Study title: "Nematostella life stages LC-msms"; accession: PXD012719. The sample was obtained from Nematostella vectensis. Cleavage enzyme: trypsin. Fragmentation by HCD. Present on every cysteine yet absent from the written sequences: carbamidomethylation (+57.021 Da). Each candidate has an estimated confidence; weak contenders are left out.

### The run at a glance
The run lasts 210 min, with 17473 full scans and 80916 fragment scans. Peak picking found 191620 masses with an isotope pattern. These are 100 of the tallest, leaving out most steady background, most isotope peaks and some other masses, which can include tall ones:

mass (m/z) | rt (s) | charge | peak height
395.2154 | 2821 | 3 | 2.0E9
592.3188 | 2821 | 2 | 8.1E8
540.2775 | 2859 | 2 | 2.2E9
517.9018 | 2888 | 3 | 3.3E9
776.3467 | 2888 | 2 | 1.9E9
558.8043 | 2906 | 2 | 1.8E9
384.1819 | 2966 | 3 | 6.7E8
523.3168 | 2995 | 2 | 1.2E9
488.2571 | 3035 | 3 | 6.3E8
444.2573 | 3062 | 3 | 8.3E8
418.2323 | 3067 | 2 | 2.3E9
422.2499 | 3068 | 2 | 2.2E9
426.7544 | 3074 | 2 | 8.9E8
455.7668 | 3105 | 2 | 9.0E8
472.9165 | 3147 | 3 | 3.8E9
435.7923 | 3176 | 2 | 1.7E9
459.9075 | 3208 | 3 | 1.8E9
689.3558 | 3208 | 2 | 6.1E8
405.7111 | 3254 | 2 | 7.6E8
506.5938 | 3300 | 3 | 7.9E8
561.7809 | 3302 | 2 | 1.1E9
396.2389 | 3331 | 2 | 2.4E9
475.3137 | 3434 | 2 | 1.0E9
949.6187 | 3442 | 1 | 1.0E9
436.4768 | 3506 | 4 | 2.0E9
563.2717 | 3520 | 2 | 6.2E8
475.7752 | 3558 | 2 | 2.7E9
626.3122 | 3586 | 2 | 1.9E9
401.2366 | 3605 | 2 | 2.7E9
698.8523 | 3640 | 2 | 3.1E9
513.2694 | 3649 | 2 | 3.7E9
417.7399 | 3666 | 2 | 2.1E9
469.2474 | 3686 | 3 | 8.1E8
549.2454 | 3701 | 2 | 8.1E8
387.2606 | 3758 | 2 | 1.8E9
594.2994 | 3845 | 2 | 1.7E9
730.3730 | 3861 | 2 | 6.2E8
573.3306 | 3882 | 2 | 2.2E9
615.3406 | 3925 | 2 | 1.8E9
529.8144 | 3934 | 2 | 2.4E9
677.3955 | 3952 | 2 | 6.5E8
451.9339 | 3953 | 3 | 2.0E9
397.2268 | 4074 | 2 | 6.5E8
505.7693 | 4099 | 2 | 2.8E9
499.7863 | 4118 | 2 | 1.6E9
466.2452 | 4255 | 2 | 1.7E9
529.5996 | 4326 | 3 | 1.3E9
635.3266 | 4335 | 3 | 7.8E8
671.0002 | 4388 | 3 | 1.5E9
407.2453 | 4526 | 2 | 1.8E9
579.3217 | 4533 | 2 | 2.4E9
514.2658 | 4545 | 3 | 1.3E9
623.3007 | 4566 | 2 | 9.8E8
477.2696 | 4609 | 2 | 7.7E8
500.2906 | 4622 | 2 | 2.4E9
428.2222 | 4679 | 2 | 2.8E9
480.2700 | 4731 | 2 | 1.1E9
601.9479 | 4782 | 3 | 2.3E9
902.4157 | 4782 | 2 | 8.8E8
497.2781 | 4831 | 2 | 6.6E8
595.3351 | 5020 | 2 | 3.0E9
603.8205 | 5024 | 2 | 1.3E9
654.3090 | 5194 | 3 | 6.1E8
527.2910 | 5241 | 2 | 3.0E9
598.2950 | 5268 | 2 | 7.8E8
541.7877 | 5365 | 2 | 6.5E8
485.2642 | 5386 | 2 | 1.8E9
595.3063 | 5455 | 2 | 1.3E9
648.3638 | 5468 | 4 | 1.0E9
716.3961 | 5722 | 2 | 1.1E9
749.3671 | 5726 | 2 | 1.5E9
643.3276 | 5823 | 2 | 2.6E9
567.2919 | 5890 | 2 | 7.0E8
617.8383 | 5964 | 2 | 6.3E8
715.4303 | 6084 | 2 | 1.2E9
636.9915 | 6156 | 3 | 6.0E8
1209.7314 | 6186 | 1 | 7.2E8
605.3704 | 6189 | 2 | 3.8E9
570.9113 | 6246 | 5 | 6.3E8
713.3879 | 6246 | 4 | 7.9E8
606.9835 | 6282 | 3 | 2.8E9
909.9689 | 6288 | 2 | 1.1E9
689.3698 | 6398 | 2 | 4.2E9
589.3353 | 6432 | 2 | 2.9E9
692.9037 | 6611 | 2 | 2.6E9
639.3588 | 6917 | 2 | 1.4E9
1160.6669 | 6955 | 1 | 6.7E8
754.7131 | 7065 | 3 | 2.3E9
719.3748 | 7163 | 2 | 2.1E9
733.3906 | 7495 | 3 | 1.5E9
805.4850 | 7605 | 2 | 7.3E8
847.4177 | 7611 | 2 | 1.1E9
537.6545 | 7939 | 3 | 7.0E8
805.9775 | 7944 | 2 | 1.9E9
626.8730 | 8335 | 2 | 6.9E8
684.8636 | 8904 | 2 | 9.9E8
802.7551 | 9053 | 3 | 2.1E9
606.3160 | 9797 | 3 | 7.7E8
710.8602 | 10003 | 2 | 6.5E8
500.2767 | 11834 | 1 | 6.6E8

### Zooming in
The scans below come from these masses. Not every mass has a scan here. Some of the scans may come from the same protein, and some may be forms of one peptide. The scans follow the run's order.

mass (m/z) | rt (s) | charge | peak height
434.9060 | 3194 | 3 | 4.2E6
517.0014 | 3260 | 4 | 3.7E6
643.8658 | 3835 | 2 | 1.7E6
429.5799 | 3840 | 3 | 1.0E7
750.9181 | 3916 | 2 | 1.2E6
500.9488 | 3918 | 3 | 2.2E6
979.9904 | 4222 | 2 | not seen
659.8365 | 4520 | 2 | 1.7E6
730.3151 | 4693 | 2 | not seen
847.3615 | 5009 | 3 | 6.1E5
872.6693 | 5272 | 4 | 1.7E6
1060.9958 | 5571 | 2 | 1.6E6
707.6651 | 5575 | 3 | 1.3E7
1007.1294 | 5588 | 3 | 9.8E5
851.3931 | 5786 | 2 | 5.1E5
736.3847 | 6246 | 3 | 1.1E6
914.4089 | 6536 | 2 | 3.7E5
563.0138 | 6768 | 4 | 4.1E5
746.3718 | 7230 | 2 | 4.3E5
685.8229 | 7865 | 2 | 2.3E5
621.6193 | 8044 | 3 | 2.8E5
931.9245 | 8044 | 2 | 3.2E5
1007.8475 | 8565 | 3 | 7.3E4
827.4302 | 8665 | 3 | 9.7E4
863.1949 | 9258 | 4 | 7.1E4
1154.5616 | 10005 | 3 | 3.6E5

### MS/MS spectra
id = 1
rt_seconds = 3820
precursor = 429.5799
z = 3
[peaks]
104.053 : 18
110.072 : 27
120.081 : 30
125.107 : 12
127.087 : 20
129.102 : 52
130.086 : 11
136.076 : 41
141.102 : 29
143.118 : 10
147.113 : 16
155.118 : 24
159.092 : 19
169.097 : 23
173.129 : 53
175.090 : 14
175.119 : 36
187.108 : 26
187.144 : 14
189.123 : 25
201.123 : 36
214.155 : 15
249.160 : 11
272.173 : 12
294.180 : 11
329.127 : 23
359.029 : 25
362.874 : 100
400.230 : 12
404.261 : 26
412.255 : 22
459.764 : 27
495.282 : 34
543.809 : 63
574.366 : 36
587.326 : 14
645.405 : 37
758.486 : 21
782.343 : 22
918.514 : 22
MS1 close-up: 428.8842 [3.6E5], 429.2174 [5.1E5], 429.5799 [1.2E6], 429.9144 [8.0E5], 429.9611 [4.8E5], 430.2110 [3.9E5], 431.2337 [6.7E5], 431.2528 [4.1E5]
Interpretation: LSPACLAGITKR (prob. 0.99)
Labelled peaks:
ion	m/z
a2	173.129
y1	175.119
b2	201.123
PAC internal	329.127
y10+++	362.874
y3	404.261
y8++	459.764
y9++	495.282
y10++	543.809
y5	574.366
y11++	587.326
y6	645.405
y7	758.486
y8	918.514

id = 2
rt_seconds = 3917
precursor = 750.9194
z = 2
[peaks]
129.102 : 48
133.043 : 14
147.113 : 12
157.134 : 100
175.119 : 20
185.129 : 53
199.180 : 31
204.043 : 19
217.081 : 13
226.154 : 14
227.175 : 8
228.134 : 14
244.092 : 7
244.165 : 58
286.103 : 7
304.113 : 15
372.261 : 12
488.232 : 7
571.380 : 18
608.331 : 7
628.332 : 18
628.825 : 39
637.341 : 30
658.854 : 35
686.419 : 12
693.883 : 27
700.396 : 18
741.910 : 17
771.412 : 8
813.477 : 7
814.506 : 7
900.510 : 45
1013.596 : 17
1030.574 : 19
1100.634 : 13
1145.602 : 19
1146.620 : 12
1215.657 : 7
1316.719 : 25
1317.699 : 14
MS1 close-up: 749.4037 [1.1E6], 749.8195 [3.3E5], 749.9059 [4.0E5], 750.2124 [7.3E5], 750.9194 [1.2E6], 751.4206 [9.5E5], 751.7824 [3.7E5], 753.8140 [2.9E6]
Interpretation: ILQDSEKDAIVLR via the M+1 peak (prob. 0.90)
Labelled peaks:
ion	m/z
y1	175.119
a2	199.180
b2	227.175
y11-H2O++	628.332
y11-NH3++	628.825
y11++	637.341
y6	686.419
y12++	693.883
p-NH3++	741.910
y7	814.506
y9	1030.574
y10	1145.602

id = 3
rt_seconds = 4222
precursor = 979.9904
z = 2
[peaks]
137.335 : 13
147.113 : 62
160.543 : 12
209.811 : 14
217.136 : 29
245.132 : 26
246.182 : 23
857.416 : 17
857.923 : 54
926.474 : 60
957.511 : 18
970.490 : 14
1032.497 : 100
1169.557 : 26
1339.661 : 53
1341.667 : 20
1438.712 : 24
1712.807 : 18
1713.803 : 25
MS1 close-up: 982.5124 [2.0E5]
Interpretation: MLSSTVGIHPTCAEEVVK via the M+1 peak (prob. 0.90)
Labelled peaks:
ion	m/z
y1	147.113
a2	217.136
b2	245.132
y2	246.182
y16++	857.416
y16++ 13C	857.923
b9	926.474
p-H2O++	970.490
y9	1032.497
y10	1169.557
y12	1339.661
y13	1438.712
b16	1712.807
b16 13C	1713.803

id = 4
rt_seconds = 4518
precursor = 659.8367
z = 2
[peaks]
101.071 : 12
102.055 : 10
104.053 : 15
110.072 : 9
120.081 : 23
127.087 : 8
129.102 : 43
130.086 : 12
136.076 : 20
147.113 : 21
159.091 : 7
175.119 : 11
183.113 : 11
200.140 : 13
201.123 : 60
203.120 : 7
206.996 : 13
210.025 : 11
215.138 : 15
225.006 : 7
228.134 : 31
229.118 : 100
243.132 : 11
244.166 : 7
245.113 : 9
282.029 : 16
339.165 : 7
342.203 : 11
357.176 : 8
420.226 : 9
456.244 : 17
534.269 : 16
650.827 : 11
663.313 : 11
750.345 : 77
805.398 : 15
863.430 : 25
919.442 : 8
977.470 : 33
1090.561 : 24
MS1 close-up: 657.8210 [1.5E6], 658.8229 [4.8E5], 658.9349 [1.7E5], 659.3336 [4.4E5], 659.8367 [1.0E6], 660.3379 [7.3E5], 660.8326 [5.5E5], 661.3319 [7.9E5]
Interpretation: VELNISENCLK (prob. 0.99)
Labelled peaks:
ion	m/z
imm E	102.055
y1-H2O	129.102
y1-NH3	130.086
y1	147.113
LN-CO internal	200.140
a2	201.123
EL-CO internal	215.138
LN internal	228.134
b2	229.118
EL internal	243.132
ELN-H2O internal	339.165
b3	342.203
ELN internal	357.176
y3	420.226
b4	456.244
y4	534.269
p-H2O++	650.827
y5	663.313
y6	750.345
y7	863.430
y8	977.470
y9	1090.561

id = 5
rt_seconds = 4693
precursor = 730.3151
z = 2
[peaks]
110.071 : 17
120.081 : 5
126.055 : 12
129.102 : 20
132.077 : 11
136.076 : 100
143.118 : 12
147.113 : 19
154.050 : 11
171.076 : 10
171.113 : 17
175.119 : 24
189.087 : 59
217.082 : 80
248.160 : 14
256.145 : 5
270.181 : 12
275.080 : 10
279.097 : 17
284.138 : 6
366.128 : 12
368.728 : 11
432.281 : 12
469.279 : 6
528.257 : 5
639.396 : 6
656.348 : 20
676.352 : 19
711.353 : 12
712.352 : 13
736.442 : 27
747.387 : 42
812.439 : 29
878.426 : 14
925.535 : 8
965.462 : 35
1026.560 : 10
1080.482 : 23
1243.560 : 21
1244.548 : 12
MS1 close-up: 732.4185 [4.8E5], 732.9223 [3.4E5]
Interpretation: SEYDSMAEDALTK (prob. 0.99)
Labelled peaks:
ion	m/z
y1-H2O	129.102
imm Y	136.076
y1	147.113
a2	189.087
b2	217.082
y2	248.160
YD internal	279.097
YDS internal	366.128
y4	432.281
y6	676.352
y7	747.387
y8	878.426
y9	965.462
y10	1080.482
y11	1243.560

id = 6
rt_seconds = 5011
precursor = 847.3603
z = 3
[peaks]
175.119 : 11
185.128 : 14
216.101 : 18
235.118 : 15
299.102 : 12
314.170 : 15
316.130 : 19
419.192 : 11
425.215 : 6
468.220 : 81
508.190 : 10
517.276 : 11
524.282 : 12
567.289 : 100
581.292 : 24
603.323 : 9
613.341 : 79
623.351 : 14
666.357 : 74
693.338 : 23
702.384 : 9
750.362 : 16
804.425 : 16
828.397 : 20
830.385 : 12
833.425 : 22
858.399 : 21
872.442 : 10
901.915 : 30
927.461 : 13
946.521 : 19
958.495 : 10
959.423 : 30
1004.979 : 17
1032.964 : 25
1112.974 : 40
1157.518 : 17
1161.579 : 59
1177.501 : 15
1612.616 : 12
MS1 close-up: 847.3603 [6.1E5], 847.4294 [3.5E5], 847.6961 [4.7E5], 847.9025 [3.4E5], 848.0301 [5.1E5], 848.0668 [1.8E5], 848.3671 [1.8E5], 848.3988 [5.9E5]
Interpretation: WECFDSSENPCFRPDPVNAGR (prob. 0.99)
Labelled peaks:
ion	m/z
y1	175.119
b2	316.130
y6	613.341
y12++	693.338
y13++	750.362
y15++	858.399
y16++	901.915
y17++	959.423
y18++	1032.964
y19++	1112.974
y20++	1177.501

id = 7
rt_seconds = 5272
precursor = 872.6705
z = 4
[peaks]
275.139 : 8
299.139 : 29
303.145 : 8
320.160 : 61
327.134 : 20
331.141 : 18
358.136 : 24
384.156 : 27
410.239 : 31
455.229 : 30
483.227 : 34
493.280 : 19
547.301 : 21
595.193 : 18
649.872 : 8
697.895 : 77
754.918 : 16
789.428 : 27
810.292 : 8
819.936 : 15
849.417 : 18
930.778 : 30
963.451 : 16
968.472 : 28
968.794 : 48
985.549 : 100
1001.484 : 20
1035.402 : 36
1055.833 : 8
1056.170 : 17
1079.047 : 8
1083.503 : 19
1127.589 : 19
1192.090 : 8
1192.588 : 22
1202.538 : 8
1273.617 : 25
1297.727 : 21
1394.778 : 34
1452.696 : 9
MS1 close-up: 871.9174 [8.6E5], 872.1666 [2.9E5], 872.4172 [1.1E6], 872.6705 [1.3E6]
Interpretation: VGYYVNNEYNNEEMKENPPSKPVIEMLQR via the M+3 peak (prob. 0.80) or VGYYVN[+0.9840]NEYNNEEMKENPPSKPVIEMLQR via the M+2 peak (prob. 0.05)
The 1 Da shift has two readings: isotope or deamidation.
Labelled peaks for the leading candidate:
ion	m/z
YY-CO internal	299.139
b3	320.160
YY internal	327.134
NNE internal	358.136
GYY internal	384.156
PPSK internal	410.239
a4	455.229
b4	483.227
y8++	493.280
y4	547.301
y12++	697.895
y13++	754.918
y6	789.428
y21+++	849.417
y8	985.549
y25+++	1001.484
y26+++	1055.833
y26+++ 13C	1056.170
y20++	1192.090
y20++ 13C	1192.588
y21++	1273.617
y11	1297.727
y12	1394.778

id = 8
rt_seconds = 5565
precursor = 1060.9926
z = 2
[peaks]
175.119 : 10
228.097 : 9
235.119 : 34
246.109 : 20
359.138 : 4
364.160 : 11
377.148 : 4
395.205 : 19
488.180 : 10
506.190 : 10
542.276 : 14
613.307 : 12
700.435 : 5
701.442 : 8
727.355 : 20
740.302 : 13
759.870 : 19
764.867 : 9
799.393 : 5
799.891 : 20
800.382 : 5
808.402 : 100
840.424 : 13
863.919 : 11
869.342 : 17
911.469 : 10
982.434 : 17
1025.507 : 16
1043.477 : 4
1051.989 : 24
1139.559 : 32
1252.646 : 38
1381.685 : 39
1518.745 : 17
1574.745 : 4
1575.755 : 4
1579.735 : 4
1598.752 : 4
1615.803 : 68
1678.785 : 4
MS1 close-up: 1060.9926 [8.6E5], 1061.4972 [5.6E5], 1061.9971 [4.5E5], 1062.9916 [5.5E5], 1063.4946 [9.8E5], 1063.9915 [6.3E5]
Interpretation: SGTMEPHELNNALNAFGYR (prob. 0.99)
Labelled peaks:
ion	m/z
y1	175.119
b3-H2O	228.097
PH internal	235.119
b3	246.109
b4-H2O	359.138
EPH internal	364.160
b4	377.148
y3	395.205
b5-H2O	488.180
b5	506.190
y4	542.276
y5	613.307
y6	727.355
b7	740.302
y13++	759.870
y14-H2O++	799.393
y14-NH3++	799.891
y14++	808.402
y7	840.424
y15-H2O++	863.919
b8	869.342
y8	911.469
b9	982.434
y9	1025.507
p-H2O++	1051.989
y10	1139.559
y11	1252.646
y12	1381.685
y13	1518.745
b15	1579.735
y14-NH3	1598.752
y14	1615.803

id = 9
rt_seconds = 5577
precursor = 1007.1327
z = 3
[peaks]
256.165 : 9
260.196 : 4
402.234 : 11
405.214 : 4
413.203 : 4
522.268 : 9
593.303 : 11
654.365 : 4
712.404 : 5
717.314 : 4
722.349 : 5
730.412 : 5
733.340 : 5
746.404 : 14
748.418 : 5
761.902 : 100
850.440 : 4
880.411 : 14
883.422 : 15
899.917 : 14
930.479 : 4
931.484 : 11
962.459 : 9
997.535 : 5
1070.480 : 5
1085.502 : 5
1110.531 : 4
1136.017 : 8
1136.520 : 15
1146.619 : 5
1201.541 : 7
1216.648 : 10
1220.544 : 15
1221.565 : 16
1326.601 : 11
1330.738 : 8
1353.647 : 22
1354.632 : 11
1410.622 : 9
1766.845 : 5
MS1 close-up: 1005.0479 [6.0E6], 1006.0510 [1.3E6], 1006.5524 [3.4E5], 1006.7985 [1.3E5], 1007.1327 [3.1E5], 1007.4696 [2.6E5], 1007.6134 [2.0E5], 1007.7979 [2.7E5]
Interpretation: VVGATSTMTMDASPSIDPDKTSETAWYR via the M+2 peak (prob. 0.90)
Labelled peaks:
ion	m/z
b3	256.165
y6++	413.203
y15++	883.422
y17++	962.459
y19++	1085.502
y20++	1136.017
y20++ 13C	1136.520
y21++	1201.541
y11	1353.647
Probably co-isolated: FREHYFPQDPDFITDEMKEAPSYR/3 at m/z 1006.80, with y4 522.268, y5 593.303, y6 722.349, b5 733.340, y7 850.440, b6 880.411, y9 1110.531, b9 1220.544, y11 1326.601

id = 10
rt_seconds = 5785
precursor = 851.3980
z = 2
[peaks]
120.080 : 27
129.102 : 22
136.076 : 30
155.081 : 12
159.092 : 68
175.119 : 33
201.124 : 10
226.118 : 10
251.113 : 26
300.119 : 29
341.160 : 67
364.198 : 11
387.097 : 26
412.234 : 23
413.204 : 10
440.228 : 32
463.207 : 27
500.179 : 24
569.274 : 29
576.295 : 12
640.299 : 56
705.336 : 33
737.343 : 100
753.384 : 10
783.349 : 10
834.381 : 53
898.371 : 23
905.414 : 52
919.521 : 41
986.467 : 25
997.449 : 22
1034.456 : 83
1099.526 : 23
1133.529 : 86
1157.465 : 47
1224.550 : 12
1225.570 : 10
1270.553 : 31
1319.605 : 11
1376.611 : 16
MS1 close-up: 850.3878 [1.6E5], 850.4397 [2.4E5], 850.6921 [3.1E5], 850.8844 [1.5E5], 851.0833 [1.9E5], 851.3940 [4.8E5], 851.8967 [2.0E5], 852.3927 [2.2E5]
Interpretation: LDPGWVEAEELCQR (prob. 0.99)
Labelled peaks:
ion	m/z
PG internal	155.081
imm W	159.092
y1	175.119
a2	201.124
PGW internal	341.160
PGWV internal	440.228
y3	463.207
b5	569.274
y4	576.295
y5	705.336
y12++	737.343
y6	834.381
y7	905.414
y8	1034.456
y9	1133.529
y10	1319.605
y11	1376.611

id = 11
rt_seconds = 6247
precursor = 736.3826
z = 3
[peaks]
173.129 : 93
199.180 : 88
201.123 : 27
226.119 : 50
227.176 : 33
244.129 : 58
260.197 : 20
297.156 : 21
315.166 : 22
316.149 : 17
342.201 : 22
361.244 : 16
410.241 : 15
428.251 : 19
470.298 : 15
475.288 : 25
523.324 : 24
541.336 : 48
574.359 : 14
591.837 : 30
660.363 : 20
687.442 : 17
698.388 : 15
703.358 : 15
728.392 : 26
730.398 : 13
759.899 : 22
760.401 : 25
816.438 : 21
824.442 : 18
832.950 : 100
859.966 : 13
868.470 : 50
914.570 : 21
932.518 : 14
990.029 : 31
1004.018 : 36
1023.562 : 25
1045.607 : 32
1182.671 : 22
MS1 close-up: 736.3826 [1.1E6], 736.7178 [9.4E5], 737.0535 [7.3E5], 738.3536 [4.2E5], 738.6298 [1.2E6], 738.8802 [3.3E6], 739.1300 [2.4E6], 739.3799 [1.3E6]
Interpretation: TVDLDYTTLDKLTPEINAGK (prob. 0.60)
Labelled peaks:
ion	m/z
a2	173.129
b2	201.123
b3	316.149
y7	728.392
y18++	1004.018

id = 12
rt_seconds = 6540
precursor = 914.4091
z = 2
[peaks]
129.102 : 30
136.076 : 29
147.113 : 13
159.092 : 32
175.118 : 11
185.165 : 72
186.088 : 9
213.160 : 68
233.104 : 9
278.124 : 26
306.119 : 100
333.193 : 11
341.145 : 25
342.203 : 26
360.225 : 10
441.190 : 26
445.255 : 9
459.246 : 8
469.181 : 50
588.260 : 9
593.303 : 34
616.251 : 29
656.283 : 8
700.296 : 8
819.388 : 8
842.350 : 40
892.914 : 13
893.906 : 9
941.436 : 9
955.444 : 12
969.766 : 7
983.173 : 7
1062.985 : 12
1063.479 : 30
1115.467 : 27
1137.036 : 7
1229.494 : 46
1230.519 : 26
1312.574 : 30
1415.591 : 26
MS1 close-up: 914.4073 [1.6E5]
Interpretation: LVEAWNCLGECYWK (prob. 0.99)
Labelled peaks:
ion	m/z
y1-H2O	129.102
imm Y	136.076
y1	147.113
imm W	159.092
a2	185.165
b2	213.160
y2	333.193
b3	342.203
y4	656.283
y6	842.350
y7	955.444
y8	1115.467
y10	1415.591

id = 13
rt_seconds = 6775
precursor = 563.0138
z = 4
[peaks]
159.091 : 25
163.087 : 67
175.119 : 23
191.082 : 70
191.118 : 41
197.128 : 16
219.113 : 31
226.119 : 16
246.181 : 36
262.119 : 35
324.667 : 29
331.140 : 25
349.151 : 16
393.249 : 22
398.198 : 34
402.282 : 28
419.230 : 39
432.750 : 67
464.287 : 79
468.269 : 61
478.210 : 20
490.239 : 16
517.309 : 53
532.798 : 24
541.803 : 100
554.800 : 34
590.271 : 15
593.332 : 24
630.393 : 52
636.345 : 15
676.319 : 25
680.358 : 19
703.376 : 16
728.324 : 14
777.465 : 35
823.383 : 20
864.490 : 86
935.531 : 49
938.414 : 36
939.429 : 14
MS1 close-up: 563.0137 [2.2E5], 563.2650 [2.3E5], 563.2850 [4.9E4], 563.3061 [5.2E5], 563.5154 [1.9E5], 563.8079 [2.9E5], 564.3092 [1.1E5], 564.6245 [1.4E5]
Interpretation: AFRDWFDKMEENSEAFVK (prob. 0.99)
Labelled peaks:
ion	m/z
imm W	159.091
a2	191.118
y3++	197.128
b2	219.113
y2	246.181
y3	393.249
y4	464.287
b4	490.239
b9-H2O++	590.271
y5	593.332
b5	676.319
y6	680.358
b11++	728.324
b6	823.383
b7	938.414

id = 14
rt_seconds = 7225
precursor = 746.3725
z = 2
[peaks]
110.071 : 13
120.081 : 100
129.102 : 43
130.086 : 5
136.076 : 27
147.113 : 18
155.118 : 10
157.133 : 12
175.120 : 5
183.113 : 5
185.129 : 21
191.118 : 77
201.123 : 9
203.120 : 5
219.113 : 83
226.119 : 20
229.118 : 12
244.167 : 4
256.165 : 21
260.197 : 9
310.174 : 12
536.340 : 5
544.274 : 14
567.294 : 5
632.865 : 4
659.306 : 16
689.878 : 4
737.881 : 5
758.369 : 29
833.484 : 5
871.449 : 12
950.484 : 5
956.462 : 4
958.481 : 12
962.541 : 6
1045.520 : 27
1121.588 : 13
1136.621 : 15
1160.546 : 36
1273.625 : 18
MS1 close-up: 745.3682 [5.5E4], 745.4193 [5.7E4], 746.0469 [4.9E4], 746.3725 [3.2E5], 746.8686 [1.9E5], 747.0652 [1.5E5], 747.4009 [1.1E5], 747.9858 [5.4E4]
Interpretation: AFLDSSIVDSFYK (prob. 0.99)
Labelled peaks:
ion	m/z
imm F	120.081
y1-H2O	129.102
y1-NH3	130.086
imm Y	136.076
y1	147.113
SI-H2O internal	183.113
a2	191.118
SI internal	201.123
b2	219.113
LD internal	229.118
y2	310.174
y4	544.274
y5	659.306
y6	758.369
y7	871.449
y8	958.481
y9	1045.520
y10	1160.546
y11	1273.625

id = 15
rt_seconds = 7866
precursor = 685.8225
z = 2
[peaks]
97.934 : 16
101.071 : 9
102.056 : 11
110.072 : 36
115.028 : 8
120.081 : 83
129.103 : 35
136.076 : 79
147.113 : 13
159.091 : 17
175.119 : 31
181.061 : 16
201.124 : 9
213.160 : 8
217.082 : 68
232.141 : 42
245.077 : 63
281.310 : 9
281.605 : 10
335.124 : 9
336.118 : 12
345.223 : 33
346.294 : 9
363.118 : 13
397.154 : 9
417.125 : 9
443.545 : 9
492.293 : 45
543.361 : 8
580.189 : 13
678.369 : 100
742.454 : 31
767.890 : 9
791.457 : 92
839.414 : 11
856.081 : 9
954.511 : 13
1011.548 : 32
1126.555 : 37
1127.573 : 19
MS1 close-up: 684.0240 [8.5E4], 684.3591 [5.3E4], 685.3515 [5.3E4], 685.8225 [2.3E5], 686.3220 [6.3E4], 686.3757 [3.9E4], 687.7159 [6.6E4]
Interpretation: DEDGYLWFIGR (prob. 0.99)
Labelled peaks:
ion	m/z
imm E	102.056
imm F	120.081
imm Y	136.076
imm W	159.091
y1	175.119
a2	217.082
y2	232.141
b2	245.077
DGY internal	336.118
y3	345.223
b4	417.125
y4	492.293
b5	580.189
y5	678.369
y6	791.457
y7	954.511
y8	1011.548
y9	1126.555

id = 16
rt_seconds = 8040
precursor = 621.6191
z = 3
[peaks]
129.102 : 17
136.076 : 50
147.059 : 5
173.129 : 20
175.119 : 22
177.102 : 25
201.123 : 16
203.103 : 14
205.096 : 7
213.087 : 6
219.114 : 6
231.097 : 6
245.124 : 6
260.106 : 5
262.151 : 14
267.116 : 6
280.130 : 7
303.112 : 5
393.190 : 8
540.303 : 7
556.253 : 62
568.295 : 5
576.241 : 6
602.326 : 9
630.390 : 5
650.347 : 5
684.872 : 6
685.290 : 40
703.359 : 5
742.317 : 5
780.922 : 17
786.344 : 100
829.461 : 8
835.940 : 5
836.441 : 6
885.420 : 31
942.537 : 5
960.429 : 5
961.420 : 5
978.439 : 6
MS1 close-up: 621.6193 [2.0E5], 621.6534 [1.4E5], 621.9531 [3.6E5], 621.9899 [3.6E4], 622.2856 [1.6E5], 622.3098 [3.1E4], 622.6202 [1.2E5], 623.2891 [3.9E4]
Interpretation: GFDQQMASLVTEYMSR (prob. 0.99)
Labelled peaks:
ion	m/z
imm Y	136.076
SL-CO internal	173.129
y1	175.119
a2	177.102
SL internal	201.123
TE-CO internal	203.103
b2	205.096
TE-H2O internal	213.087
TE internal	231.097
y2-NH3	245.124
QM internal	260.106
y2	262.151
y3	393.190
y4	556.253
b5	576.241
y5	685.290
y6	786.344
y7	885.420
b9-H2O	960.429
b9	978.439

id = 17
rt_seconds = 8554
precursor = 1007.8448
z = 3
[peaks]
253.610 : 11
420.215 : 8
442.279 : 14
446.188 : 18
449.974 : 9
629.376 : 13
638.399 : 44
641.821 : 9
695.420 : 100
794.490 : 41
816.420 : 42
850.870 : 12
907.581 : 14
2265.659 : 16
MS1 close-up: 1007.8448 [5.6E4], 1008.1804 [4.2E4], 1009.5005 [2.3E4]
Interpretation: IIYVGSAECSDYDQVLDSVLVGPVPIGR (prob. 0.60)
Labelled peaks:
ion	m/z
y4	442.279
y6	638.399
y7	695.420
y8	794.490
y9	907.581

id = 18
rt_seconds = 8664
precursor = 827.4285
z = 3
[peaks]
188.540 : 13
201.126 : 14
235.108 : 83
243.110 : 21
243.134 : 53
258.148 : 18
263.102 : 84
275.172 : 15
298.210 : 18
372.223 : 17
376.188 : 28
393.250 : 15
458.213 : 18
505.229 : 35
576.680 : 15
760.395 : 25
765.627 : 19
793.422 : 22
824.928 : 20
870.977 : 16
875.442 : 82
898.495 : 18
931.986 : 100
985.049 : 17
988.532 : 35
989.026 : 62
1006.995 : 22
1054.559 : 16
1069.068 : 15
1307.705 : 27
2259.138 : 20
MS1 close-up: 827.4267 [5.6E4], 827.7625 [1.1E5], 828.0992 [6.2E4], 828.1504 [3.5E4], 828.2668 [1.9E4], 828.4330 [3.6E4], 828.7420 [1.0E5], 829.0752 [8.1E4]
Interpretation: DFLEILTEAQQNLREEYIQK (prob. 0.90)
Labelled peaks:
ion	m/z
a2	235.108
QN internal	243.110
LE internal	243.134
y2-NH3	258.148
b2	263.102
y2	275.172
b3	376.188
b4	505.229
y12++	760.395
y13++	824.928
y14++	875.442
y15++	931.986
y16++	988.532
y16++ 13C	989.026

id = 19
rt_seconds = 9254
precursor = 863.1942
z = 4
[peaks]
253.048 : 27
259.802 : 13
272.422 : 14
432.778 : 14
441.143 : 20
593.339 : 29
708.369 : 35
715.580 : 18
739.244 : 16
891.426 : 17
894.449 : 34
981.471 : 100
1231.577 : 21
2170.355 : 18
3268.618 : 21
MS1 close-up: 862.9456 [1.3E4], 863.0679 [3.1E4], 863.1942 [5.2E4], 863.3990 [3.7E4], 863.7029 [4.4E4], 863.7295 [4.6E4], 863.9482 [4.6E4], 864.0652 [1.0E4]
Interpretation: VVMLDPVLTSALINKNEEMEQLSWDALFSR via the M+1 peak (prob. 0.55)
Labelled peaks:
ion	m/z
y5	593.339
y6	708.369
y7	894.449
y8	981.471

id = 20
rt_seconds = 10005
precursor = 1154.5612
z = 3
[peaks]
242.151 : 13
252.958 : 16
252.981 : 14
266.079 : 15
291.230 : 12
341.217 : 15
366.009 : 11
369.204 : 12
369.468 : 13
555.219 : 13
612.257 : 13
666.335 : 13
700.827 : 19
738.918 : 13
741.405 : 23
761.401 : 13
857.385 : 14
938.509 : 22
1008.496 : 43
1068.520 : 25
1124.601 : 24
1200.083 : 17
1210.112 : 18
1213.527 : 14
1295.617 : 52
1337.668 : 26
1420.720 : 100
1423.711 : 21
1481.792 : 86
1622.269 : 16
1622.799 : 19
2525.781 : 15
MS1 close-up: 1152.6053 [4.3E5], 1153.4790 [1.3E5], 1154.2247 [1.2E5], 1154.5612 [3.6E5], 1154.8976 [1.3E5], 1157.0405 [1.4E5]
Interpretation: MEPAGSQGVWGLDDFQ[+0.9840]FLPFIWGSAQLIGHR via the M+1 peak (prob. 0.35) or MEPAGSQGVWGLDDFQFLPFIWGSAQLIGHR via the M+2 peak (prob. 0.20)
The 1 Da shift has two readings: isotope or deamidation.
Labelled peaks for the leading candidate:
ion	m/z
y3	369.204
b6-H2O	555.219
y13++	741.405
b9	857.385
y9	938.509
y10	1124.601
y13	1481.792

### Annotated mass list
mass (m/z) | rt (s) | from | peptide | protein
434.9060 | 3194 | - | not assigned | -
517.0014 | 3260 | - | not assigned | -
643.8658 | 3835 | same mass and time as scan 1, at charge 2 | LSPACLAGITKR | EF-hand domain-containing protein (A7RI54)
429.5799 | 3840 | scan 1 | LSPACLAGITKR | EF-hand domain-containing protein (A7RI54)
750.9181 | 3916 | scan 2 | ILQDSEKDAIVLR via the M+1 peak | Serine/threonine-protein phosphatase 2A activator (A7SZJ1)
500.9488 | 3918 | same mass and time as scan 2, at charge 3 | ILQDSEKDAIVLR via the M+1 peak | Serine/threonine-protein phosphatase 2A activator (A7SZJ1)
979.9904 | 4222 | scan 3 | MLSSTVGIHPTCAEEVVK via the M+1 peak | thioredoxin-disulfide reductase (NADPH) (A7RPR5)
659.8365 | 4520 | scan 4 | VELNISENCLK | Serine/threonine-protein phosphatase 2A activator (A7SZJ1)
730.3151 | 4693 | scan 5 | SEYDSMAEDALTK | Tetratricopeptide repeat protein 5 OB fold domain-containing protein (A7RRB4)
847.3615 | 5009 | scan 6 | WECFDSSENPCFRPDPVNAGR | REJ domain-containing protein (A7SLH6)
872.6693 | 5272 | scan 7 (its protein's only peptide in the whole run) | VGYYVNNEYNNEEMKENPPSKPVIEMLQR via the M+3 peak (uncertain) | Uncharacterized protein (A7RJZ7) (rests on one peptide)
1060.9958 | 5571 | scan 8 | SGTMEPHELNNALNAFGYR | EF-hand domain-containing protein (A7RI54)
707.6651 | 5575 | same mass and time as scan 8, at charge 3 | SGTMEPHELNNALNAFGYR | EF-hand domain-containing protein (A7RI54)
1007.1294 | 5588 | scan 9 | VVGATSTMTMDASPSIDPDKTSETAWYR via the M+2 peak | REJ domain-containing protein (A7SLH6)
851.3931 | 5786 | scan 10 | LDPGWVEAEELCQR | Tetratricopeptide repeat protein 5 OB fold domain-containing protein (A7RRB4)
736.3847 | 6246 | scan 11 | TVDLDYTTLDKLTPEINAGK (uncertain) | Tetratricopeptide repeat protein 5 OB fold domain-containing protein (A7RRB4), if the peptide is right
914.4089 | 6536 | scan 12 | LVEAWNCLGECYWK | Tetratricopeptide repeat protein 5 OB fold domain-containing protein (A7RRB4)
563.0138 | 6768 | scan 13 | AFRDWFDKMEENSEAFVK | Serine/threonine-protein phosphatase 2A activator (A7SZJ1)
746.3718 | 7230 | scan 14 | AFLDSSIVDSFYK | Serine/threonine-protein phosphatase 2A activator (A7SZJ1)
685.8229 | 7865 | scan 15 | DEDGYLWFIGR | medium-chain acyl-CoA ligase (A7RW67)
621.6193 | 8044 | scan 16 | GFDQQMASLVTEYMSR | thioredoxin-disulfide reductase (NADPH) (A7RPR5)
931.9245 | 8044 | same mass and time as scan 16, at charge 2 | GFDQQMASLVTEYMSR | thioredoxin-disulfide reductase (NADPH) (A7RPR5)
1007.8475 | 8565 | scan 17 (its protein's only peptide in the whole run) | IIYVGSAECSDYDQVLDSVLVGPVPIGR (uncertain) | Uncharacterized protein (A7RJZ7), if the peptide is right (rests on one peptide)
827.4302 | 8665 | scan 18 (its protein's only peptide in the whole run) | DFLEILTEAQQNLREEYIQK | Nuclear pore complex protein Nup88 (A7SAH3) (rests on one peptide)
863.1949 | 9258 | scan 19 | VVMLDPVLTSALINKNEEMEQLSWDALFSR via the M+1 peak (uncertain) | Uncharacterized protein (A7RTR9), if the peptide is right
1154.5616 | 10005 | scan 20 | MEPAGSQGVWGLDDFQ[+0.9840]FLPFIWGSAQLIGHR via the M+1 peak (only a guess) | Serine/threonine-protein phosphatase 2A activator (A7SZJ1), if the peptide is right

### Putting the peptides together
- Scans 1 and 8: 2 peptides of EF-hand domain-containing protein (NEMVEDRAFT_v1g81972, A7RI54). These scans cover residues 86-116 of its 161 residues.
- Scans 2, 4, 13 and 14: 4 peptides of Serine/threonine-protein phosphatase 2A activator (NEMVEDRAFT_v1g175766, A7SZJ1). These scans cover residues 56-66, 94-111, 161-173 and 227-239 of its 301 residues. Scan 20 may belong here too.
- Scans 3 and 16: 2 peptides of thioredoxin-disulfide reductase (NADPH) (NEMVEDRAFT_v1g88954, A7RPR5). These scans cover residues 216-231 and 421-438 of its 454 residues.
- Scans 5, 10 and 12: 3 peptides of Tetratricopeptide repeat protein 5 OB fold domain-containing protein (NEMVEDRAFT_v1g240124, A7RRB4). These scans cover residues 83-95, 103-116 and 252-265 of its 439 residues. Scan 11 may belong here too.
- Scans 6 and 9: 2 peptides of REJ domain-containing protein (NEMVEDRAFT_v1g246031, A7SLH6). These scans cover residues 2191-2239 of its 3102 residues.